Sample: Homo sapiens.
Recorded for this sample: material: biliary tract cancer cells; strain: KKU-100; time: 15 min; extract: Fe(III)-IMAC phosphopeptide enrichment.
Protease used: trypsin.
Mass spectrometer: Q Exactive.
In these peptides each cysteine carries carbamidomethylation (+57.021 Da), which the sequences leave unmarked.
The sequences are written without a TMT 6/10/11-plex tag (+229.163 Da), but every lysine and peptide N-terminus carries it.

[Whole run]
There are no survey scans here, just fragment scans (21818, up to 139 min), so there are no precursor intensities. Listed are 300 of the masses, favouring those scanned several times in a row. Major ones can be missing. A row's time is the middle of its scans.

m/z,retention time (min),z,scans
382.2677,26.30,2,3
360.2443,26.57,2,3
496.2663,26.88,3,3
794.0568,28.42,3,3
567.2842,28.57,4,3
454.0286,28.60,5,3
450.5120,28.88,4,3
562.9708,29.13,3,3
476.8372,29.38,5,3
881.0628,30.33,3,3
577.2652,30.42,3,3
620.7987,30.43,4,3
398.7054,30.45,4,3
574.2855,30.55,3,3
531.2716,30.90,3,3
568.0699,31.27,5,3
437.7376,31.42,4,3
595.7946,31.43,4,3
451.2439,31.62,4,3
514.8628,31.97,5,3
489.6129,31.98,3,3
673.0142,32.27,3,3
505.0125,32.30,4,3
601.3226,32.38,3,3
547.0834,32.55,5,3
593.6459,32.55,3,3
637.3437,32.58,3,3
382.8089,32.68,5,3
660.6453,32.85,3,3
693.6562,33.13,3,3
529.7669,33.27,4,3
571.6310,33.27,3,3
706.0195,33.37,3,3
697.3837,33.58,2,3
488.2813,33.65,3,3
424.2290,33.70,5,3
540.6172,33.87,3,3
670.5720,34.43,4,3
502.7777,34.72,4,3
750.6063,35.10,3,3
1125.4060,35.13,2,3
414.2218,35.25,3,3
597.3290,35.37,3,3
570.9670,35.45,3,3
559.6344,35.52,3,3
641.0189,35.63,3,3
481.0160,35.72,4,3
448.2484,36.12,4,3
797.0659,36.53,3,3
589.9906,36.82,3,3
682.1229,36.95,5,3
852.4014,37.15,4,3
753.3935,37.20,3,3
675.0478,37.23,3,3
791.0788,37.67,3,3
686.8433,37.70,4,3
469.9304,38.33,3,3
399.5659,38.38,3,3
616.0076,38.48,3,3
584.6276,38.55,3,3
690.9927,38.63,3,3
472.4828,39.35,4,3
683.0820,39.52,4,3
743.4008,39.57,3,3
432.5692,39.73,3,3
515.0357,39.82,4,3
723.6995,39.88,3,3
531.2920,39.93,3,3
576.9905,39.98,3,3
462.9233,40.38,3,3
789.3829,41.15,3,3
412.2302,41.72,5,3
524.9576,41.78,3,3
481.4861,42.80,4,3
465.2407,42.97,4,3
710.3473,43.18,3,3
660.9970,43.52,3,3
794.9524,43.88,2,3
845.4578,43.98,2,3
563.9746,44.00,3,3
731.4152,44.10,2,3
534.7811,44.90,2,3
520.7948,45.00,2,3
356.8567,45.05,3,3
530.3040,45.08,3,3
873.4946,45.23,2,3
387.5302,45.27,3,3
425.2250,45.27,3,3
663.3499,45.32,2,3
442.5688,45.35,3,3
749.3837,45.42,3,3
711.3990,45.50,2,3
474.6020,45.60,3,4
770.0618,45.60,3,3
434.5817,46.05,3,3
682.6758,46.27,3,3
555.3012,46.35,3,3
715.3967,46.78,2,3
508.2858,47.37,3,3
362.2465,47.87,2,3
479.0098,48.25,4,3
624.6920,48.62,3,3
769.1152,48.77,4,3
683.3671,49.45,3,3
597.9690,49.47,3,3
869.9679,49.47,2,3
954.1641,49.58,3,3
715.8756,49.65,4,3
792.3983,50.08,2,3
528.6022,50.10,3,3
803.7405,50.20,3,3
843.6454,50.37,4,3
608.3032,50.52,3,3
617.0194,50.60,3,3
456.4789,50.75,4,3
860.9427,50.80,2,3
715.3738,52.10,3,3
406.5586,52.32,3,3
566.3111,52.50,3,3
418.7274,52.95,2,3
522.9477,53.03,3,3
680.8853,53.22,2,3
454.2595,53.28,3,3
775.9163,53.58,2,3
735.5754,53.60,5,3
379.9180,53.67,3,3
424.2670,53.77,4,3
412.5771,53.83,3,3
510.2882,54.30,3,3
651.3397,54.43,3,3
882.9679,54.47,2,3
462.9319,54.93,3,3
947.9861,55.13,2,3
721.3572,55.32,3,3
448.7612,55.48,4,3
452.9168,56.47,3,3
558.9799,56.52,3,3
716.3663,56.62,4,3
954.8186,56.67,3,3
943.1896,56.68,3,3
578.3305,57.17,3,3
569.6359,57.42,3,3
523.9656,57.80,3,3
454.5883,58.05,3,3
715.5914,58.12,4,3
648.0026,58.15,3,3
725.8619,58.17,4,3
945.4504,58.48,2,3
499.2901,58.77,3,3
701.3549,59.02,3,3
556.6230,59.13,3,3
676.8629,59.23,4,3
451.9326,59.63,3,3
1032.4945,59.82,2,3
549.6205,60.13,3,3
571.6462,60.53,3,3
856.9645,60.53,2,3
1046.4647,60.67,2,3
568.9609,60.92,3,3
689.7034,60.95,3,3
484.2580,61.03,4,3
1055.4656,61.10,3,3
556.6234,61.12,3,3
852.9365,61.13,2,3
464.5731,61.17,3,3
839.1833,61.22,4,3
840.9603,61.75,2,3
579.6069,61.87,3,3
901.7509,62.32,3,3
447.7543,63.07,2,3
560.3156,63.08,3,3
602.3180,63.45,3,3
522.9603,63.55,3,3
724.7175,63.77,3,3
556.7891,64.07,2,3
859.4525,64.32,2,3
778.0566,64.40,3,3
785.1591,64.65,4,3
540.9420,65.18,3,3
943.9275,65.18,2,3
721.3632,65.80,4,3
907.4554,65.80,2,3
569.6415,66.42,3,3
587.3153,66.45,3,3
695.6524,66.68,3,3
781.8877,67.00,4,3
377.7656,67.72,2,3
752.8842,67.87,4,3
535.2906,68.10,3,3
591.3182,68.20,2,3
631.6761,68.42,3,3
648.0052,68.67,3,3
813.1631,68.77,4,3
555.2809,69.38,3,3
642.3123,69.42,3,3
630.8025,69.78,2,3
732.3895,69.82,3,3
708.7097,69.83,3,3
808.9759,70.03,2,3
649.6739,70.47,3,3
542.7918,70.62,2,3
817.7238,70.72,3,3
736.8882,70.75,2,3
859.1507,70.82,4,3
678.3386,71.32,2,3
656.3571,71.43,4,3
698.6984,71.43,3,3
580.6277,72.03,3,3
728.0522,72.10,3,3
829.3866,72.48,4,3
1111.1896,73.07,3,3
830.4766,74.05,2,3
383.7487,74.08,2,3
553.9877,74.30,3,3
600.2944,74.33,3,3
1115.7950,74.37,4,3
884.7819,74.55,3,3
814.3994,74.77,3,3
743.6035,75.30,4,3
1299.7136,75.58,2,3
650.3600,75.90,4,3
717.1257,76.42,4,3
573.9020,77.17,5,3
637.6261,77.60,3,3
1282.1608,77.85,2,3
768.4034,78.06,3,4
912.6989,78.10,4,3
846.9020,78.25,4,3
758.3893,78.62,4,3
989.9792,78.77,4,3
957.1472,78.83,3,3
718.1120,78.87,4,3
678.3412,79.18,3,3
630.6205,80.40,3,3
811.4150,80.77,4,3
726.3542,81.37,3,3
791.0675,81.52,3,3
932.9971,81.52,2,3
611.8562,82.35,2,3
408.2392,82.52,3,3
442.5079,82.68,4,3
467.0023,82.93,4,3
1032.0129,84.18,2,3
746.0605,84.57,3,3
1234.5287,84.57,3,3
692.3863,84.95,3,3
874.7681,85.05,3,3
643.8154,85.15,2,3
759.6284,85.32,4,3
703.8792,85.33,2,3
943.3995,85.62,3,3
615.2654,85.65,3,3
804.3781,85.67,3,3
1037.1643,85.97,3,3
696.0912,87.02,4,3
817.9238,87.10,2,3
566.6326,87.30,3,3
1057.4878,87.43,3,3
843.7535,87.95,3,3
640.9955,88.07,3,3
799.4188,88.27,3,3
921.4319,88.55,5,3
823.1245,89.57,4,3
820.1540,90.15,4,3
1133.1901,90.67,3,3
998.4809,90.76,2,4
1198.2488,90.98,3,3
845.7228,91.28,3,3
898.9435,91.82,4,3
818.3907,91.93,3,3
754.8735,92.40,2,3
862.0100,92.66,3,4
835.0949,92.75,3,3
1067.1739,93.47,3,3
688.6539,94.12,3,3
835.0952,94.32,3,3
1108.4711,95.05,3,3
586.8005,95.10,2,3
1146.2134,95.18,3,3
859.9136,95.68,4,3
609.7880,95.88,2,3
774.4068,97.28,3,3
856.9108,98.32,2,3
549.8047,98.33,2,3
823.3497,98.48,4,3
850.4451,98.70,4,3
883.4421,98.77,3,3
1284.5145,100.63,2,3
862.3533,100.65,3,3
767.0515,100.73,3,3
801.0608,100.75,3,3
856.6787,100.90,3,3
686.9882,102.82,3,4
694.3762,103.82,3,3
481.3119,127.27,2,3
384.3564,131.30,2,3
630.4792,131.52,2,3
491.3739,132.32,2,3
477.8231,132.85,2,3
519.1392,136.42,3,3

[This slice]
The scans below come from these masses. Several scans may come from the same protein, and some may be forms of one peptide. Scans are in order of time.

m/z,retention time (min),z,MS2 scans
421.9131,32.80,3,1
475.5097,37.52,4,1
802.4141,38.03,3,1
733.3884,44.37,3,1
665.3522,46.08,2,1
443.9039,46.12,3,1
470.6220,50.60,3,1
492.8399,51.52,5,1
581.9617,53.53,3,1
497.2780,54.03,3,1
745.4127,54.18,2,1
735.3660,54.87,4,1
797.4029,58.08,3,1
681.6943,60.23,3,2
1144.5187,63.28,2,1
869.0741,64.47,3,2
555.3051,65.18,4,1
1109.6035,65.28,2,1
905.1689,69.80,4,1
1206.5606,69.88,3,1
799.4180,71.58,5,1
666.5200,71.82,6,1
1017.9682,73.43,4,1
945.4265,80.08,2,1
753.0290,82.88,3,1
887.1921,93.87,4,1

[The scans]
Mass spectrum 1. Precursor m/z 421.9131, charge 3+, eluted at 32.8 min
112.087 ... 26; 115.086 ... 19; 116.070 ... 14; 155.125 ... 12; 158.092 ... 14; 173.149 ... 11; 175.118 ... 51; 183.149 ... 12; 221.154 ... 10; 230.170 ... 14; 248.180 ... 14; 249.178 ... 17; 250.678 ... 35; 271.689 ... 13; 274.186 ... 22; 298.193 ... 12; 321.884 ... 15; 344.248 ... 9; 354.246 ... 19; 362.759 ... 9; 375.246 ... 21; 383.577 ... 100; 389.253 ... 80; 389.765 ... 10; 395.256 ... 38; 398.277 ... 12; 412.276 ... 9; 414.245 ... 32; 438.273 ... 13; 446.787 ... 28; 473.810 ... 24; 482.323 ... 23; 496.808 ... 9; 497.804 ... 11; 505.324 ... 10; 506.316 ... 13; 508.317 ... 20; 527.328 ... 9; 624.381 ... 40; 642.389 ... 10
Call: RRPIAS(ph)VR (confidence 99%)
Explained peaks: {"112.087": "immonium R-NH3", "158.092": "y1-NH3", "175.118": "y1", "230.170": "cleaved tag", "271.689": "b2(2+)", "274.186": "y2", "389.253": "precursor-H3PO4(3+)", "412.276": "b5(2+)", "414.245": "y4-H3PO4", "446.787": "b6-H3PO4(2+)", "527.328": "y5-H3PO4", "624.381": "y6-H3PO4"}

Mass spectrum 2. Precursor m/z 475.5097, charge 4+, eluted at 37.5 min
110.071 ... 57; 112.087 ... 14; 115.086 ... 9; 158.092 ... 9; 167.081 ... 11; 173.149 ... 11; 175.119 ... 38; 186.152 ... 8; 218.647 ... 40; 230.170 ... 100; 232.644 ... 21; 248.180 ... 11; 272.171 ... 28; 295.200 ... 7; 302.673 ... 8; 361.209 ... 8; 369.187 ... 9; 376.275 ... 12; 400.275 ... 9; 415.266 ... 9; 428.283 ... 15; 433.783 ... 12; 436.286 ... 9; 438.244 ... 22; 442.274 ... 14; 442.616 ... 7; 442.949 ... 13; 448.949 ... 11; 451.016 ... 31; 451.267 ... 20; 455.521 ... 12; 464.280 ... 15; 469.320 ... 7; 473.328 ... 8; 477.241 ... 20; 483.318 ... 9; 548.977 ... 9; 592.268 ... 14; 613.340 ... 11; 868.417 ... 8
Call: KGT(ph)RVQVDSSQR (confidence 90%)
Explained peaks: {"112.087": "immonium R-NH3", "158.092": "y1-NH3", "175.119": "y1", "230.170": "cleaved tag", "451.016": "precursor-H3PO4(4+)", "451.267": "precursor-H3PO4(4+) isotope", "477.241": "y4", "592.268": "y5"}

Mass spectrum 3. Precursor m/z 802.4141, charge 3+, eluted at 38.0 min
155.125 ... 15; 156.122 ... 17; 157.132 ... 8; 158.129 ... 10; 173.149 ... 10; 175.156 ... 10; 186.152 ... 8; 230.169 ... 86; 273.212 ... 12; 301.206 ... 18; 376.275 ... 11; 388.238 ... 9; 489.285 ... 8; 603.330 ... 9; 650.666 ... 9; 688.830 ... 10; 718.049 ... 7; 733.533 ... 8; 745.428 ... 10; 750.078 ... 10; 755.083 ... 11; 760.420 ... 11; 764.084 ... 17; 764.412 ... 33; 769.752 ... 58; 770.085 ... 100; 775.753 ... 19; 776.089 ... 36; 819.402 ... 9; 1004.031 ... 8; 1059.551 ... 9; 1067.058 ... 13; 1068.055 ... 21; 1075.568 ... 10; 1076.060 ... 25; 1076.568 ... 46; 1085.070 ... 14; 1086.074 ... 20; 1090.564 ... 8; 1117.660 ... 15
Call: ASTNSETNRGES(ph)EKK (confidence 95%)
Explained peaks: {"230.169": "cleaved tag", "273.212": "a1", "301.206": "b1", "376.275": "y1", "388.238": "b2", "489.285": "b3", "603.330": "b4", "688.830": "b11(2+)", "733.533": "y2", "769.752": "precursor-H3PO4(3+)", "770.085": "precursor-H3PO4(3+) isotope", "819.402": "b6", "1004.031": "y14-H3PO4(2+)", "1117.660": "y6-H3PO4"}

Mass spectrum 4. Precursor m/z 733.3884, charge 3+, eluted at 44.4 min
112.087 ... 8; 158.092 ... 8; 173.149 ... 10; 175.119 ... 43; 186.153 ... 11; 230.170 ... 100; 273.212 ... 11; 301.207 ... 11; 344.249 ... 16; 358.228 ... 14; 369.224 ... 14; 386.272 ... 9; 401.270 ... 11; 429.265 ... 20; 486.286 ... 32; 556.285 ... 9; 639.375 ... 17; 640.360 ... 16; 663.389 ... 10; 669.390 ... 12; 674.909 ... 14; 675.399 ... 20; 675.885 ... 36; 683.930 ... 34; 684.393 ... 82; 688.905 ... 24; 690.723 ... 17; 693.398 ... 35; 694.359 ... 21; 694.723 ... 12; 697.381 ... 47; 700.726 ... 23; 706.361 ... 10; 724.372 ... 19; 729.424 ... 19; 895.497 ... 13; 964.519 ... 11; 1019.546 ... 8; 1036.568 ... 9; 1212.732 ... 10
Call: AGAGPGGPPQKPAPS(ph)SQR (confidence 70%) or AGAGPGGPPQKPAPSS(ph)QR (confidence 30%)
Explained peaks under the best match: {"112.087": "immonium R-NH3", "158.092": "y1-NH3", "175.119": "y1", "230.170": "cleaved tag", "273.212": "a1", "301.207": "b1", "358.228": "b2", "401.270": "a3", "429.265": "b3", "486.286": "b4", "556.285": "y5-H3PO4", "640.360": "b6", "669.390": "a7", "688.905": "b11(2+)", "697.381": "b7", "700.726": "precursor-H3PO4(3+)", "724.372": "y7-H3PO4", "1019.546": "b10"}

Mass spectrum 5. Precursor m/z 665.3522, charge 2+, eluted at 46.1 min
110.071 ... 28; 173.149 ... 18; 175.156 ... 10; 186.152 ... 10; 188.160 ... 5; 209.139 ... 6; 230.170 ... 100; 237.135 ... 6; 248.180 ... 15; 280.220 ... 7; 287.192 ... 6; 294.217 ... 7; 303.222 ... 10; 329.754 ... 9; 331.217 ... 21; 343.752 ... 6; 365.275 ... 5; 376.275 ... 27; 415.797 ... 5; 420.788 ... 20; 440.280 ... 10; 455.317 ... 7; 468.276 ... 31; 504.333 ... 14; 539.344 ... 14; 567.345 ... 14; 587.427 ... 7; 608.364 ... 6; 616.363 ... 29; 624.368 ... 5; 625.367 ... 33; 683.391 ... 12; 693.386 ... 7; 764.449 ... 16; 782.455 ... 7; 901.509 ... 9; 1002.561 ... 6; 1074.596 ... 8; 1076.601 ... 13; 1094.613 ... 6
Call: THVGS(ph)YK (confidence 99%)
Explained peaks: {"110.071": "immonium H", "230.170": "cleaved tag", "303.222": "a1", "331.217": "b1", "376.275": "y1", "440.280": "a2", "468.276": "b2", "539.344": "y2", "567.345": "b3", "608.364": "y3-H3PO4", "616.363": "precursor-H3PO4(2+)", "624.368": "b4", "693.386": "b5-H3PO4", "764.449": "y5-H3PO4", "901.509": "y6-H3PO4"}

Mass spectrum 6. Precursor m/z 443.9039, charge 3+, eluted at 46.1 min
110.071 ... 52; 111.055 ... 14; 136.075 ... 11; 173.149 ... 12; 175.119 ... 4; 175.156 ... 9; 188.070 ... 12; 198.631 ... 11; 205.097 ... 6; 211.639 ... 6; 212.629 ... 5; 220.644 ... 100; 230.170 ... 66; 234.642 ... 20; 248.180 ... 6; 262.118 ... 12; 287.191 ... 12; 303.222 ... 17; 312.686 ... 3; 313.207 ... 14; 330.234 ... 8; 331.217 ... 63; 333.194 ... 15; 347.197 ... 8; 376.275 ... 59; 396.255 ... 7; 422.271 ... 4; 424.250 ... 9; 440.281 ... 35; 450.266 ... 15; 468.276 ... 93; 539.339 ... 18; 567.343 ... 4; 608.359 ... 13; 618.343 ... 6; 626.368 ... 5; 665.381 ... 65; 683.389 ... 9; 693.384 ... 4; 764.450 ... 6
The same neutral mass as scan 5, in a different charge state and at about the same time. Recurring here: scan 5's b1, b2, b3, y1 and y2.
Call: THVGS(ph)YK (confidence 99%)
Explained peaks: {"110.071": "immonium H", "136.075": "immonium Y", "230.170": "cleaved tag", "234.642": "b2(2+)", "303.222": "a1", "312.686": "b4(2+)", "331.217": "b1", "333.194": "y4-H3PO4(2+)", "347.197": "b5-H3PO4(2+)", "376.275": "y1", "440.281": "a2", "450.266": "b2-H2O", "468.276": "b2", "539.339": "y2", "567.343": "b3", "608.359": "y3-H3PO4", "665.381": "y4-H3PO4", "693.384": "b5-H3PO4", "764.450": "y5-H3PO4"}

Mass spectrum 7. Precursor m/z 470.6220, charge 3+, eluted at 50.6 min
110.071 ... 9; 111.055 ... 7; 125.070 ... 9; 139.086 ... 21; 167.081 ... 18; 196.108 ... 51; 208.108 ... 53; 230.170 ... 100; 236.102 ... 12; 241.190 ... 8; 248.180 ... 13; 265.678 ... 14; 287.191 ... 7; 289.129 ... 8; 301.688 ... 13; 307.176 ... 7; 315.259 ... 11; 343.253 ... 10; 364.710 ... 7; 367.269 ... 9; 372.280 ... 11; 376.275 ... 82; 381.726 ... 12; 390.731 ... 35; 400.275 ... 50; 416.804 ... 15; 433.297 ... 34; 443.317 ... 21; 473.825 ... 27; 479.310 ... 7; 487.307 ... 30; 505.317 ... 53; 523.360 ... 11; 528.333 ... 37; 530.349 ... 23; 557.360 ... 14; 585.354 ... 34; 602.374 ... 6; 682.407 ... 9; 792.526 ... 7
Call: GLAGPPASPGK (confidence 99%)
Explained peaks: {"230.170": "cleaved tag", "265.678": "y3(2+)", "287.191": "b1", "372.280": "a2", "376.275": "y1", "400.275": "b2", "433.297": "y2", "443.317": "a3", "528.333": "b4", "530.349": "y3"}

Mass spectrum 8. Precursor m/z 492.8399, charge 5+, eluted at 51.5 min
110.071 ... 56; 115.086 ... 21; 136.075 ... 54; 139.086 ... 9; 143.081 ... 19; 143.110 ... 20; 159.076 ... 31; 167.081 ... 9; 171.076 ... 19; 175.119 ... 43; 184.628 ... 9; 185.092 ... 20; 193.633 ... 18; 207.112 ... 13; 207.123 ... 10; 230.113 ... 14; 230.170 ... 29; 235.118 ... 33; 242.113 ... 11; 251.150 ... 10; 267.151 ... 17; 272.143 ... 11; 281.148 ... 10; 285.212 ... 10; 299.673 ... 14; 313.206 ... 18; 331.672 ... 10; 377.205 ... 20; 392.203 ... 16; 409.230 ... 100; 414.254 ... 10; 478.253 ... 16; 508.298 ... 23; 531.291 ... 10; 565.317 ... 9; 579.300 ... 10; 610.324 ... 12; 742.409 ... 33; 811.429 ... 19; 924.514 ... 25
Call: M(ox)TTTSAAAYGTHLS(ph)PHVPHR (confidence 99%)
Explained peaks: {"110.071": "immonium H", "115.086": "internal-AA-CO", "136.075": "immonium Y", "143.081": "internal-AA", "159.076": "internal-SA", "175.119": "y1", "207.123": "internal-PH-CO", "230.113": "internal-SAA", "230.170": "cleaved tag", "235.118": "internal-PH", "251.150": "internal-HL", "377.205": "b1", "392.203": "y3-NH3", "409.230": "y3", "414.254": "b2-CH4SO", "478.253": "b2", "508.298": "y4", "531.291": "y9-H3PO4(2+)", "579.300": "b3", "610.324": "y11-H3PO4(2+)", "742.409": "y6", "811.429": "y7-H3PO4", "924.514": "y8-H3PO4"}

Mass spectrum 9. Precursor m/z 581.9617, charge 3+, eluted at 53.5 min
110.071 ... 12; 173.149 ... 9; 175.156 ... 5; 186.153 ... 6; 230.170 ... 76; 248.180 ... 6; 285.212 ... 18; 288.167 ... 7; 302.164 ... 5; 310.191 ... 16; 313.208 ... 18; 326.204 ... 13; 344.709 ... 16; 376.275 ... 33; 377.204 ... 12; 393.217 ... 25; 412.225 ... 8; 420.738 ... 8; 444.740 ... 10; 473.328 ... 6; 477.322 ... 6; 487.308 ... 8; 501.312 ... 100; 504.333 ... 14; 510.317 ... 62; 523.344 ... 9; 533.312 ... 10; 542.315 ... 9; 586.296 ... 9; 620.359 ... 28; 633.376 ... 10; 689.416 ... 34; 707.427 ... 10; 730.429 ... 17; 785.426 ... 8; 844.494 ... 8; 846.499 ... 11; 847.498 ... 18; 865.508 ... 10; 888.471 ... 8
Call: RGCIS(ph)MPEQK (confidence 99%)
Explained peaks: {"230.170": "cleaved tag", "302.164": "b3(2+)", "376.275": "y1", "393.217": "b5-H3PO4(2+)", "487.308": "y2-NH3", "504.333": "y2", "586.296": "b3-NH3", "633.376": "y3", "730.429": "y4", "785.426": "b5-H3PO4"}

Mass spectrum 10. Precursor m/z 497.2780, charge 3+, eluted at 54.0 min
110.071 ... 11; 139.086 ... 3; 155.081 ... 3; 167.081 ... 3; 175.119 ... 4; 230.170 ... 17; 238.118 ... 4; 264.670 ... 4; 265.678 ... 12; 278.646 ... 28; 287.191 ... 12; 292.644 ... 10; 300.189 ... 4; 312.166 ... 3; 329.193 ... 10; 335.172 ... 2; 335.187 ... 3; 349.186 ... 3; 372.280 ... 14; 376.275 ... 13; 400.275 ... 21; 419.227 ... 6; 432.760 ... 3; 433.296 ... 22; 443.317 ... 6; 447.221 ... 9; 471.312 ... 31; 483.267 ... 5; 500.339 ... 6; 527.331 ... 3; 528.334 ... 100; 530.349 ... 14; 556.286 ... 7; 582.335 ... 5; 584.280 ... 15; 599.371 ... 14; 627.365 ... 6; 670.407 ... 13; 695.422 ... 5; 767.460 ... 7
Against scan 7, this peptide measures about 79.97 Da heavier. Shared peaks include scan 7's b1, b2, b4, y1, y2, y3 and y3(2+).
Call: GLAGPPAS(ph)PGK (confidence 99%)
Explained peaks: {"155.081": "internal-GP", "230.170": "cleaved tag", "265.678": "y3(2+)", "287.191": "b1", "300.189": "y4-H3PO4(2+)", "372.280": "a2", "376.275": "y1", "400.275": "b2", "432.760": "y7-H3PO4(2+)", "433.296": "y2", "443.317": "a3", "471.312": "b3", "500.339": "a4", "528.334": "b4", "530.349": "y3", "599.371": "y4-H3PO4", "670.407": "y5-H3PO4", "767.460": "y6-H3PO4"}

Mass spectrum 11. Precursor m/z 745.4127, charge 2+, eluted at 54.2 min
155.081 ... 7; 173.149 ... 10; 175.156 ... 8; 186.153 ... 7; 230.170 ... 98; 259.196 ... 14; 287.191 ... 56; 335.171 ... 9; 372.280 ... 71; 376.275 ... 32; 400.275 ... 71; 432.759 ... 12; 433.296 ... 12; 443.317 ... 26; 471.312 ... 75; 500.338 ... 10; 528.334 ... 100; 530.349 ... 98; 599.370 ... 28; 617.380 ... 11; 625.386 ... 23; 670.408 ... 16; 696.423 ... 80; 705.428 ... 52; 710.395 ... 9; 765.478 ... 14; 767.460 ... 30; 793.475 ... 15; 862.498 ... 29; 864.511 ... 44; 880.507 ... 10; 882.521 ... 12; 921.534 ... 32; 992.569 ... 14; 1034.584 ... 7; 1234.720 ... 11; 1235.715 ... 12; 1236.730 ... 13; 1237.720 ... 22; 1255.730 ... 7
The same neutral mass as scan 10, at another charge and at about the same time. The peaks in common include scan 10's b1, b2, b3, b4, y1, y2 and y3.
Call: GLAGPPAS(ph)PGK (confidence 99%)
Explained peaks: {"155.081": "internal-GP", "230.170": "cleaved tag", "259.196": "a1", "287.191": "b1", "372.280": "a2", "376.275": "y1", "400.275": "b2", "432.759": "y7-H3PO4(2+)", "433.296": "y2", "443.317": "a3", "471.312": "b3", "500.338": "a4", "528.334": "b4", "530.349": "y3", "599.370": "y4-H3PO4", "625.386": "b5", "670.408": "y5-H3PO4", "696.423": "precursor-H3PO4(2+)", "765.478": "a7", "767.460": "y6-H3PO4", "793.475": "b7", "862.498": "b8-H3PO4", "864.511": "y7-H3PO4", "921.534": "y8-H3PO4", "992.569": "y9-H3PO4"}

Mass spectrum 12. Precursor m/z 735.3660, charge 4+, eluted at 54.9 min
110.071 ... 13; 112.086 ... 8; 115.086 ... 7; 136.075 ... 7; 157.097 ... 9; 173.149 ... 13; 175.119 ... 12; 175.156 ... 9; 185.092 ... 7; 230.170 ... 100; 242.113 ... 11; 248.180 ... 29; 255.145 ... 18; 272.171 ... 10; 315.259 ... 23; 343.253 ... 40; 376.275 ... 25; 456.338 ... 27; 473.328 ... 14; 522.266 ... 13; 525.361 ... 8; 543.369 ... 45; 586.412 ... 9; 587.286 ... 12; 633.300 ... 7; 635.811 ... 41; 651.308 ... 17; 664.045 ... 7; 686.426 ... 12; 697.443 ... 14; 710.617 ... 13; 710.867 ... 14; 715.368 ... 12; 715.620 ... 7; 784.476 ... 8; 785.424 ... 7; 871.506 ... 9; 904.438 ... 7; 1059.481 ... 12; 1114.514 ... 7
Call: IISPGSSTPSSTRS(ph)PPPGRDESYPR picked at isotope +1 (confidence 75%) or IISPGSST(ph)PSSTRSPPPGRDESYPR picked at isotope +1 (confidence 15%)
Explained peaks under the best match: {"112.086": "immonium R-NH3", "136.075": "immonium Y", "157.097": "internal-SP-CO", "175.119": "y1", "185.092": "internal-SP", "230.170": "cleaved tag", "242.113": "internal-SPG", "255.145": "y2-NH3", "272.171": "y2", "315.259": "a1", "343.253": "b1", "456.338": "b2", "522.266": "y4", "525.361": "b3-H2O", "543.369": "b3", "587.286": "y10(2+)", "633.300": "y5-H2O", "635.811": "y11(2+)", "651.308": "y5", "697.443": "b5", "710.617": "precursor-H3PO4(4+)", "710.867": "precursor-H3PO4(4+) isotope", "784.476": "b6", "785.424": "b14-H3PO4(2+)", "871.506": "b7", "1059.481": "y9-NH3"}

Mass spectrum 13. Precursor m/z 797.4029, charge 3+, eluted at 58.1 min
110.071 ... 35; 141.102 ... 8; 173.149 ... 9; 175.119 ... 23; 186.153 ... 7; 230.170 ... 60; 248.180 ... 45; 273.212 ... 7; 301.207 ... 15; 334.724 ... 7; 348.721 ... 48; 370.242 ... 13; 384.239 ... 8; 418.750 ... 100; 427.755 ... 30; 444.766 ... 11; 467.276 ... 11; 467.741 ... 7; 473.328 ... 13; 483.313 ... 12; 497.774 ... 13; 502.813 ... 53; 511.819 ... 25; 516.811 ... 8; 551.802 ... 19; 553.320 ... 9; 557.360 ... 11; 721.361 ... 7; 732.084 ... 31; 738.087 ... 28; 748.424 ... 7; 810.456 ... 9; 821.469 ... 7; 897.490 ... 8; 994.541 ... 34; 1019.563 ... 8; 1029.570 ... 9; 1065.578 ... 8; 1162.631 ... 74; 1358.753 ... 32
Call: ALS(ph)GRAS(ph)PVPAPSSGLHAAVR (confidence 99%)
Explained peaks: {"110.071": "immonium H", "175.119": "y1", "230.170": "cleaved tag", "273.212": "a1", "301.207": "b1", "348.721": "b5-H3PO4(2+)", "384.239": "b6-H3PO4(2+)", "467.741": "b7-H3PO4(2+)", "483.313": "b3-H3PO4", "497.774": "y10(2+)", "553.320": "y5", "810.456": "y8", "897.490": "y9", "994.541": "y10", "1065.578": "y11", "1162.631": "y12", "1358.753": "y14"}

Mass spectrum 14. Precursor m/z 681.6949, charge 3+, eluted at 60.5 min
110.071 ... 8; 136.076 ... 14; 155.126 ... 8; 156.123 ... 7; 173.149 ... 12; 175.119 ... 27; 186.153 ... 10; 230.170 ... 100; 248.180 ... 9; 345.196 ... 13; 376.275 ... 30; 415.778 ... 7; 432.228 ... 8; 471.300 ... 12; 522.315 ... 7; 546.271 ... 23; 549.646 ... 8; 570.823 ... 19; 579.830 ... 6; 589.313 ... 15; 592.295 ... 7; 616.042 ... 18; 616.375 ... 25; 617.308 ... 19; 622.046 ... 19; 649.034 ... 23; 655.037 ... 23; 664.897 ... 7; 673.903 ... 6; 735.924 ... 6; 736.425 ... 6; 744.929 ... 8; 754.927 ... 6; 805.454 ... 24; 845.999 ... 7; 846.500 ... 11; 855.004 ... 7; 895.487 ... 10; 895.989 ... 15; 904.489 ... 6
Call: DSNAPKS(ph)PLTGYVR (confidence 99%)
Explained peaks: {"136.076": "immonium Y", "175.119": "y1", "230.170": "cleaved tag", "345.196": "b1", "432.228": "b2", "546.271": "b3", "570.823": "b7-H3PO4(2+)", "589.313": "a4", "616.375": "y9-H3PO4(2+)", "617.308": "b4", "649.034": "precursor-H3PO4(3+)", "664.897": "y10-H3PO4(2+)", "754.927": "b11-H3PO4(2+)", "805.454": "y7"}

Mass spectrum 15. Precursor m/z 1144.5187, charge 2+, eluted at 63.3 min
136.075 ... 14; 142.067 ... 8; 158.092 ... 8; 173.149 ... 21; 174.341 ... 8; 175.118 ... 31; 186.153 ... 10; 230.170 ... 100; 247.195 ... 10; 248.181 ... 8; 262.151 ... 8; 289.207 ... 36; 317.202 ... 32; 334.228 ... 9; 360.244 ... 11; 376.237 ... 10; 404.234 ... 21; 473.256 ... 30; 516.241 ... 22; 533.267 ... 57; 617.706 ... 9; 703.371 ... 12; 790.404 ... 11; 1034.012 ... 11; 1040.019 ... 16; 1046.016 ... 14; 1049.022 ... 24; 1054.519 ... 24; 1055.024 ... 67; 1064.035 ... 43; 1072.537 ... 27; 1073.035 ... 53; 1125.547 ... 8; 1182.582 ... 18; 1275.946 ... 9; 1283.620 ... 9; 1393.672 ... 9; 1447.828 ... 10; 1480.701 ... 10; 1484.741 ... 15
Call: SSS(ph)M(ox)SSLTGAYTSGIPSSSR (confidence 60%) or SSSM(ox)S(ph)SLTGAYTSGIPSSSR (confidence 20%) or SSSM(ox)SS(ph)LTGAYTSGIPSSSR (confidence 15%)
Explained peaks under the best match: {"136.075": "immonium Y", "158.092": "y1-NH3", "175.118": "y1", "230.170": "cleaved tag", "262.151": "y2", "289.207": "a1", "317.202": "b1", "376.237": "a2", "404.234": "b2", "473.256": "b3-H3PO4", "516.241": "y5-NH3", "533.267": "y5", "703.371": "y7", "790.404": "y8", "1054.519": "y10", "1125.547": "y11", "1182.582": "y12", "1283.620": "y13"}

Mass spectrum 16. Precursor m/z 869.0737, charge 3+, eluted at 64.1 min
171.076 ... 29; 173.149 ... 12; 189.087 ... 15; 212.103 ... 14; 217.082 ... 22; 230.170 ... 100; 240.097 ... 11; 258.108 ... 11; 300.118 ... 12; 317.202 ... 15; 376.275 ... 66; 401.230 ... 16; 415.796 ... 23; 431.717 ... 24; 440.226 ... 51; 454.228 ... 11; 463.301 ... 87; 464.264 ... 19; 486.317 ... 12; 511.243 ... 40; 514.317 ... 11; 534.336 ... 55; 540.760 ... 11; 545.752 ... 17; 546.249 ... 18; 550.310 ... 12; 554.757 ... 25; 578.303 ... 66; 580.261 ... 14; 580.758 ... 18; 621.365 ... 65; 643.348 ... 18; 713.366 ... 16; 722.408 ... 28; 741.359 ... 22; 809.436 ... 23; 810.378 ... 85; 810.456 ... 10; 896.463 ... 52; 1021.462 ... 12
Call: SFNYS(ph)PNSSTSEVSSTSASK (confidence 90%)
Explained peaks: {"317.202": "b1", "376.275": "y1", "440.226": "y7-NH3(2+)", "463.301": "y2", "464.264": "b2", "534.336": "y3", "550.310": "a3", "578.303": "b3", "621.365": "y4", "722.408": "y5", "741.359": "b4", "809.436": "y6", "810.378": "b5-H3PO4", "896.463": "y7", "1021.462": "b7-H3PO4"}

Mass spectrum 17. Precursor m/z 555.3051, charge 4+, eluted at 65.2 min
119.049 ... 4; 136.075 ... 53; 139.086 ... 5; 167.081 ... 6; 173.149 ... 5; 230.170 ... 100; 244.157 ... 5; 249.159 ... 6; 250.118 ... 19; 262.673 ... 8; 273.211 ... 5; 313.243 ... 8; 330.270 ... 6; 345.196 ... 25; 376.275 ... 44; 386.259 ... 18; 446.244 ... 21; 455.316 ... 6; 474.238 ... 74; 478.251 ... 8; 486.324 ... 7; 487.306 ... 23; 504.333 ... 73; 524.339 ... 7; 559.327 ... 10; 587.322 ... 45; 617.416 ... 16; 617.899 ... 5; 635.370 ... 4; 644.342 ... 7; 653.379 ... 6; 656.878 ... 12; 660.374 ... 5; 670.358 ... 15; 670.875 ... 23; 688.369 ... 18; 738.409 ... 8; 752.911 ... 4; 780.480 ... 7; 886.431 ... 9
Call: DELTES(ph)PKYIQK (confidence 99%)
Explained peaks: {"136.075": "immonium Y", "230.170": "cleaved tag", "244.157": "y2-NH3(2+)", "345.196": "b1", "376.275": "y1", "446.244": "a2", "455.316": "internal-PK", "474.238": "b2", "486.324": "y2-H2O", "487.306": "y2-NH3", "504.333": "y2", "559.327": "a3", "587.322": "b3", "617.416": "y3", "617.899": "y6(2+)", "660.374": "a4", "670.358": "b4-H2O", "670.875": "b8-H3PO4(2+)", "688.369": "b4", "780.480": "y4", "886.431": "b6-H3PO4"}

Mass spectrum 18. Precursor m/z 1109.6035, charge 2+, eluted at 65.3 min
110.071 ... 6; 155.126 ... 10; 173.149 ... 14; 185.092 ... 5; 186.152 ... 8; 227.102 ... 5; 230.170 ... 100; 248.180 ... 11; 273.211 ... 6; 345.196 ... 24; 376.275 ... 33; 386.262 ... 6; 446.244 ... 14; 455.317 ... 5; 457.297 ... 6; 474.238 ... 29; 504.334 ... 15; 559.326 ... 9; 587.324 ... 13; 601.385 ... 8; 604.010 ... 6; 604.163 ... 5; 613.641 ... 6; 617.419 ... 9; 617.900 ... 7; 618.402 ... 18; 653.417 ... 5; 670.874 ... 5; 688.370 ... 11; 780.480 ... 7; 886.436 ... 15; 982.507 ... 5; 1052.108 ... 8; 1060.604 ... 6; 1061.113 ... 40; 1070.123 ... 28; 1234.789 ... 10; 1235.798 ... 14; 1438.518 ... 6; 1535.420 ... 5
Same neutral mass as scan 17, in a different charge state and at about the same time. Recurring here: that scan's b2, b3, b4, y1, y2, y3, y4 and y6(2+).
Call: DELTES(ph)PKYIQK (confidence 99%)
Explained peaks: {"230.170": "cleaved tag", "345.196": "b1", "376.275": "y1", "446.244": "a2", "474.238": "b2", "504.334": "y2", "559.326": "a3", "587.324": "b3", "617.419": "y3", "617.900": "y6(2+)", "670.874": "b8-H3PO4(2+)", "688.370": "b4", "780.480": "y4", "886.436": "b6-H3PO4", "1060.604": "precursor-H3PO4(2+)", "1234.789": "y6", "1235.798": "y6 isotope"}

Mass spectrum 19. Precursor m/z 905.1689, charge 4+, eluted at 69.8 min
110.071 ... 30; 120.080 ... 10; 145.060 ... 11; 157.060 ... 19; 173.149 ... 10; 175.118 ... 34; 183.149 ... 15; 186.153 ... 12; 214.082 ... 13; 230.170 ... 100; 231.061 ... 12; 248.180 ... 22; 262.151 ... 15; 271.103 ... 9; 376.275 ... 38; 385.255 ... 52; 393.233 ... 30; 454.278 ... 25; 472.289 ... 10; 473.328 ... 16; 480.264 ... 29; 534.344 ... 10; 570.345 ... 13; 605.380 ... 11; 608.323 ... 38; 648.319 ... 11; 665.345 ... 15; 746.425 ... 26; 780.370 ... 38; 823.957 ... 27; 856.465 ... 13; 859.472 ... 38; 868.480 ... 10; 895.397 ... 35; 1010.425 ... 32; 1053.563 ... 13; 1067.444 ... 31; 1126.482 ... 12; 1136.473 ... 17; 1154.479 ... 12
Call: YSQGDDDGSSSSGGSSVAGSQSTLFKDS(ph)PLR (confidence 55%) or YSQGDDDGSSSSGGSSVAGS(ph)QSTLFKDSPLR (confidence 10%) or YSQGDDDGSSSSGGSSVAGSQS(ph)TLFKDSPLR (confidence 10%) or YSQGDDDGSSSSGGSSVAGSQST(ph)LFKDSPLR (confidence 5%)
Explained peaks under the best match: {"120.080": "immonium F", "145.060": "internal-GS", "175.118": "y1", "230.170": "cleaved tag", "231.061": "internal-DD", "385.255": "y3", "393.233": "b1", "454.278": "y4-H3PO4", "480.264": "b2", "608.323": "b3", "648.319": "b4-NH3", "665.345": "b4", "780.370": "b5", "823.957": "y13-H3PO4(2+)", "859.472": "y14-H3PO4(2+)", "895.397": "b6", "1010.425": "b7", "1067.444": "b8", "1126.482": "a9", "1136.473": "b9-H2O", "1154.479": "b9"}

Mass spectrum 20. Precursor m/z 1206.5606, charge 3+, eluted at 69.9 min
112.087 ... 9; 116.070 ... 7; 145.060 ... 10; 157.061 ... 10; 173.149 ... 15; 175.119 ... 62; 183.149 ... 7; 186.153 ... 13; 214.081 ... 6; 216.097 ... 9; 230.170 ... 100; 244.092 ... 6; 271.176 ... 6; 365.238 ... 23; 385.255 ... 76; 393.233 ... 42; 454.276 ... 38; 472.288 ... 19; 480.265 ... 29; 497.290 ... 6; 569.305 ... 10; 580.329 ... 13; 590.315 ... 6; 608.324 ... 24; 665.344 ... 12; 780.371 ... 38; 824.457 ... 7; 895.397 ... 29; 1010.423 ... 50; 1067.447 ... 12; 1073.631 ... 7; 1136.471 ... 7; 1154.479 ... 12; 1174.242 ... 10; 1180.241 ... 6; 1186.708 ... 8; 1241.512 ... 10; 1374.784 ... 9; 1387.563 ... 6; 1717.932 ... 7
Call: YSQGDDDGSSSSGGSSVAGSQSTLFKDS(ph)PLR (confidence 98%)
Explained peaks: {"112.087": "immonium R-NH3", "145.060": "internal-GS", "175.119": "y1", "216.097": "internal-SQ", "230.170": "cleaved tag", "271.176": "y2-NH3", "365.238": "a1", "385.255": "y3", "393.233": "b1", "454.276": "y4-H3PO4", "480.265": "b2", "569.305": "y5-H3PO4", "580.329": "a3", "590.315": "b3-H2O", "608.324": "b3", "665.344": "b4", "780.371": "b5", "895.397": "b6", "1010.423": "b7", "1067.447": "b8", "1073.631": "y7-H3PO4", "1136.471": "b9-H2O", "1154.479": "b9", "1186.708": "y8-H3PO4", "1241.512": "b10", "1374.784": "y10-H3PO4", "1717.932": "y14-H3PO4"}

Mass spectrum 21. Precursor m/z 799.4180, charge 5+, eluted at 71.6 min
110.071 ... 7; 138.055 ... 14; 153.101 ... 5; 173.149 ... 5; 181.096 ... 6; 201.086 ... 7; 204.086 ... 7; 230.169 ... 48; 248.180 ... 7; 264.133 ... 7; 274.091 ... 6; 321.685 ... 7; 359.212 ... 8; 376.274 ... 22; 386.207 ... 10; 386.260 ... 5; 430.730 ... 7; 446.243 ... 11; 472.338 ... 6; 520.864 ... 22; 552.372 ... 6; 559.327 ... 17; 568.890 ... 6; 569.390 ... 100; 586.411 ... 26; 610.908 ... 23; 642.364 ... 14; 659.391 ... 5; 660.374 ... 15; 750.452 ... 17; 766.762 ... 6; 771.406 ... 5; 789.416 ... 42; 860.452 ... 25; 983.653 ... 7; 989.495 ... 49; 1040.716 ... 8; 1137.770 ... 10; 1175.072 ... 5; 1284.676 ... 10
Call: ESLTEAEVATEKEGEDGDQPTT(ph)PPKPLK (confidence 95%)
Explained peaks: {"201.086": "internal-EA", "230.169": "cleaved tag", "359.212": "b1", "376.274": "y1", "446.243": "b2", "472.338": "y4(2+)", "520.864": "y5(2+)", "552.372": "internal-PPK", "559.327": "b3", "569.390": "y6(2+)", "586.411": "y3", "610.908": "y7-H3PO4(2+)", "642.364": "b4-H2O", "659.391": "internal-ATEK", "660.374": "b4", "771.406": "b5-H2O", "789.416": "b5", "860.452": "b6", "989.495": "b7", "1040.716": "y5", "1137.770": "y6", "1175.072": "b18(2+)"}

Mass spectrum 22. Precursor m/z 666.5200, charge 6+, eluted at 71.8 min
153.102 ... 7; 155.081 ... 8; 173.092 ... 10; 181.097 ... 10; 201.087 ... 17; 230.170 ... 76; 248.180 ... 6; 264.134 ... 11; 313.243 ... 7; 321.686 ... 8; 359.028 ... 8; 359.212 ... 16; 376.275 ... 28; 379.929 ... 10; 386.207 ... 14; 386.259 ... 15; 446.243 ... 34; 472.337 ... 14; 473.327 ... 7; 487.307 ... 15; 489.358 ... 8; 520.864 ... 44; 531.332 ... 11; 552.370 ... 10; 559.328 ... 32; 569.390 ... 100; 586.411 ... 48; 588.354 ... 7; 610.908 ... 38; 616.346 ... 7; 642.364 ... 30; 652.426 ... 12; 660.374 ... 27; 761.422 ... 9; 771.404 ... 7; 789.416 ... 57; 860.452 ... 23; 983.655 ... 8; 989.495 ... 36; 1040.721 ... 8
Call: ESLTEAEVATEKEGEDGDQPTT(ph)PPKPLK picked at isotope +1 (confidence 85%) or ESLTEAEVAT(ph)EKEGEDGDQPTTPPKPLK picked at isotope +1 (confidence 5%)
Explained peaks under the best match: {"155.081": "internal-AT-H2O", "173.092": "internal-AT", "201.087": "internal-EA", "230.170": "cleaved tag", "359.212": "b1", "376.275": "y1", "379.929": "y6(3+)", "446.243": "b2", "472.337": "y4(2+)", "487.307": "internal-EK", "489.358": "y2", "520.864": "y5(2+)", "531.332": "a3", "552.370": "internal-PPK", "559.328": "b3", "569.390": "y6(2+)", "586.411": "y3", "588.354": "internal-TEK", "610.908": "y7-H3PO4(2+)", "616.346": "internal-EKE", "642.364": "b4-H2O", "660.374": "b4", "761.422": "a5", "771.404": "b5-H2O", "789.416": "b5", "860.452": "b6", "989.495": "b7", "1040.721": "y5"}

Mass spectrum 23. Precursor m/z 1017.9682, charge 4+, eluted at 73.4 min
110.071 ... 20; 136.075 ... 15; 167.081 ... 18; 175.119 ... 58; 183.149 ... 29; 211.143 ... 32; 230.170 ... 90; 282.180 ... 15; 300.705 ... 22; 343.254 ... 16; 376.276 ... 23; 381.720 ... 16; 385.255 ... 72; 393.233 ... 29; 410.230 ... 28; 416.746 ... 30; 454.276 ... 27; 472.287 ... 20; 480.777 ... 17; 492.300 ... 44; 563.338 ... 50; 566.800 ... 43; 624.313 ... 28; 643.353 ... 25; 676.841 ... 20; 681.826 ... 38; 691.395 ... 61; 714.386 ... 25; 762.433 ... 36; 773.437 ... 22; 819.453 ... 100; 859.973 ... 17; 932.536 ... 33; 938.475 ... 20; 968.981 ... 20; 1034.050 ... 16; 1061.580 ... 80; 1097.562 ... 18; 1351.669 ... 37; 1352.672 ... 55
Call: LTRYS(ph)QGDDDGSSSSGGSSVAGSQSTLFKDS(ph)PLR picked at isotope +1 (confidence 20%) or LTRYS(ph)QGDDDGSSSSGGSSVAGSQS(ph)TLFKDSPLR picked at isotope +1 (confidence 10%) or LTRYS(ph)QGDDDGSSSSGGSSVAGS(ph)QSTLFKDSPLR picked at isotope +1 (confidence 5%) or LTRYS(ph)QGDDDGSSSSGGSS(ph)VAGSQSTLFKDSPLR picked at isotope +1 (confidence 5%)
Explained peaks under the best match: {"136.075": "immonium Y", "175.119": "y1", "230.170": "cleaved tag", "300.705": "b3(2+)", "343.254": "b1", "385.255": "y3", "416.746": "b5-H3PO4(2+)", "454.276": "y4-H3PO4", "480.777": "b6-H3PO4(2+)", "566.800": "b8-H3PO4(2+)", "624.313": "b9-H3PO4(2+)", "681.826": "b10-H3PO4(2+)"}

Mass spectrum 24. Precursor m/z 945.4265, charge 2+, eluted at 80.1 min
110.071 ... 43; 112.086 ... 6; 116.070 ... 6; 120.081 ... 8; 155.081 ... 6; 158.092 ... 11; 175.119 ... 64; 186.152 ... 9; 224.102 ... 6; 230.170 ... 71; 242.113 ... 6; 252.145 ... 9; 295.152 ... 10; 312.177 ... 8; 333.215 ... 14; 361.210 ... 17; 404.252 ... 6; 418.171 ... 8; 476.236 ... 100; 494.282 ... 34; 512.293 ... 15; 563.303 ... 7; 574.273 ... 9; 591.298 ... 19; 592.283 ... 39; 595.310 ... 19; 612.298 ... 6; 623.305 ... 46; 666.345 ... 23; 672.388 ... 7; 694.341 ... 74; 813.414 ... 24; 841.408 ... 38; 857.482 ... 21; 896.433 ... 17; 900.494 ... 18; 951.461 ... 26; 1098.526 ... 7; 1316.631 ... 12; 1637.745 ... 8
Call: MDFAFPGST(ph)N(deam)SLHR (confidence 90%)
Explained peaks: {"110.071": "immonium H", "112.086": "immonium R-NH3", "120.081": "immonium F", "155.081": "internal-PG", "158.092": "y1-NH3", "175.119": "y1", "224.102": "internal-PGS-H2O", "230.170": "cleaved tag", "242.113": "internal-PGS", "295.152": "y2-NH3", "312.177": "y2", "333.215": "a1", "361.210": "b1", "476.236": "b2", "494.282": "y4-H2O", "512.293": "y4", "595.310": "a3", "623.305": "b3", "666.345": "a4", "694.341": "b4", "813.414": "a5", "841.408": "b5", "896.433": "precursor-H3PO4(2+)", "951.461": "y9-H3PO4", "1098.526": "y10-H3PO4", "1316.631": "y12-H3PO4"}

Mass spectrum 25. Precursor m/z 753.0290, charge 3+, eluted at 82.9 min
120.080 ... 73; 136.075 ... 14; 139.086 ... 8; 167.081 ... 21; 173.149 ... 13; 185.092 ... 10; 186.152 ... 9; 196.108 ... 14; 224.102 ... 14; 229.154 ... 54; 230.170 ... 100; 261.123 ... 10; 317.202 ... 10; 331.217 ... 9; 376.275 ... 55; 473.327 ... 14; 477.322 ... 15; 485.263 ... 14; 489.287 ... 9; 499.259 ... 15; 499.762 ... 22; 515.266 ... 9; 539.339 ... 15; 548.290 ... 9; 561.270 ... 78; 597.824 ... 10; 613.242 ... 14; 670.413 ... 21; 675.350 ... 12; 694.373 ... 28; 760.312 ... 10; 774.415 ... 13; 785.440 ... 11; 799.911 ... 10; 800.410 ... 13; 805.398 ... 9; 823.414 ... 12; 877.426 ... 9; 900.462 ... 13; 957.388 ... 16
Call: TS(ph)DFNTFLAQEGCTK (confidence 98%)
Explained peaks: {"120.080": "immonium F", "230.170": "cleaved tag", "331.217": "b1", "376.275": "y1", "477.322": "y2", "515.266": "b3-H3PO4", "613.242": "b3", "694.373": "y4", "760.312": "b4", "805.398": "y5-H2O", "823.414": "y5", "877.426": "b6-H3PO4", "957.388": "b6-H2O"}

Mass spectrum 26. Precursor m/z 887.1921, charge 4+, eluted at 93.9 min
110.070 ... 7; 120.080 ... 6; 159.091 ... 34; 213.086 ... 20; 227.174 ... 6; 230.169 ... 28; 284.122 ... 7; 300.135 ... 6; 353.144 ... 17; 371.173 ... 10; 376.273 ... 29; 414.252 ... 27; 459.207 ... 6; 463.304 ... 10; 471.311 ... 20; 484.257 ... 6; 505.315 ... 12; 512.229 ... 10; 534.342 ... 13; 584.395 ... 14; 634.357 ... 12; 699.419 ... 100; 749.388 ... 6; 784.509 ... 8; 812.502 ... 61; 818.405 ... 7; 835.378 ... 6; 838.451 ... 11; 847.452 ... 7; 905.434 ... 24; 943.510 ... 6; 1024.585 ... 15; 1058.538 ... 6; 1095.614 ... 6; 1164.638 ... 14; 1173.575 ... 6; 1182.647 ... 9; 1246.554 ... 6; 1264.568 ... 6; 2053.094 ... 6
Call: none found

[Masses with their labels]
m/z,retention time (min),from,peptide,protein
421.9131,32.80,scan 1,RRPIAS(ph)VR,POM121C (or a close relative)
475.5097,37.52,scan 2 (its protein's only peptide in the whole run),KGT(ph)RVQVDSSQR,CRIM1 (rests on one peptide)
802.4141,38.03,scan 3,ASTNSETNRGES(ph)EKK,MBP
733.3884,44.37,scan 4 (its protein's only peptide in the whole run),AGAGPGGPPQKPAPS(ph)SQR (site uncertain),UTP18 (rests on one peptide)
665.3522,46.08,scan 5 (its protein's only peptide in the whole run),THVGS(ph)YK,GRSF1 (rests on one peptide)
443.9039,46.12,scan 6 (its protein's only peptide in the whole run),THVGS(ph)YK,GRSF1 (rests on one peptide)
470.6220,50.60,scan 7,GLAGPPASPGK,NHSL3
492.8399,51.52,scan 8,M(ox)TTTSAAAYGTHLS(ph)PHVPHR,ITGB4
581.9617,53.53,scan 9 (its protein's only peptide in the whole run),RGCIS(ph)MPEQK,NCOA4 (rests on one peptide)
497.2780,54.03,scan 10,GLAGPPAS(ph)PGK,NHSL3
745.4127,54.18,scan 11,GLAGPPAS(ph)PGK,NHSL3
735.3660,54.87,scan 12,IISPGSSTPSSTRS(ph)PPPGRDESYPR picked at isotope +1 (site uncertain),RPRD2
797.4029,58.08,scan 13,ALS(ph)GRAS(ph)PVPAPSSGLHAAVR,NHSL3
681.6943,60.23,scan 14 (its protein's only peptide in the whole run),DSNAPKS(ph)PLTGYVR,HMG20A (rests on one peptide)
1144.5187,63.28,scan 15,SSS(ph)M(ox)SSLTGAYTSGIPSSSR (site uncertain),POM121C
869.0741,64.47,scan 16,SFNYS(ph)PNSSTSEVSSTSASK,RPRD2
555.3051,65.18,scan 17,DELTES(ph)PKYIQK,SERBP1
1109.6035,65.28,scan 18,DELTES(ph)PKYIQK,SERBP1
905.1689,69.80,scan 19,YSQGDDDGSSSSGGSSVAGSQSTLFKDS(ph)PLR (site uncertain),SUN2
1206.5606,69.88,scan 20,YSQGDDDGSSSSGGSSVAGSQSTLFKDS(ph)PLR,SUN2
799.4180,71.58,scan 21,ESLTEAEVATEKEGEDGDQPTT(ph)PPKPLK,LIG1
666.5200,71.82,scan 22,ESLTEAEVATEKEGEDGDQPTT(ph)PPKPLK picked at isotope +1 (site uncertain),LIG1
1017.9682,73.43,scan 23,LTRYS(ph)QGDDDGSSSSGGSSVAGSQSTLFKDS(ph)PLR picked at isotope +1 (only a guess),"SUN2, if the peptide is right"
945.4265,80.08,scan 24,MDFAFPGST(ph)N(deam)SLHR,ITGB4
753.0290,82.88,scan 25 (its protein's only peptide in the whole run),TS(ph)DFNTFLAQEGCTK,CHORDC1 (rests on one peptide)
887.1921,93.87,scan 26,no label,-

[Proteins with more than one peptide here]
- Scans 1 and 15: 2 peptides of Nuclear envelope pore membrane protein POM 121C (POM121C, A8CG34). These scans cover residues 14-21 and 368-387 of its 1229 residues. 1 of the peptides could also come from a close relative.
- Scans 7, 10, 11 and 13: 2 peptides of NHS-like protein 3 (NHSL3, Q9P206). These scans cover residues 538-548 and 856-876 of its 1035 residues.
- Scans 8 and 24: 2 peptides of Integrin beta-4 (ITGB4, P16144). These scans cover residues 1447-1480 of its 1822 residues.
- Scans 12 and 16: 2 peptides of Regulation of nuclear pre-mRNA domain-containing protein 2 (RPRD2, Q5VT52). These scans cover residues 589-608 and 756-780 of its 1461 residues.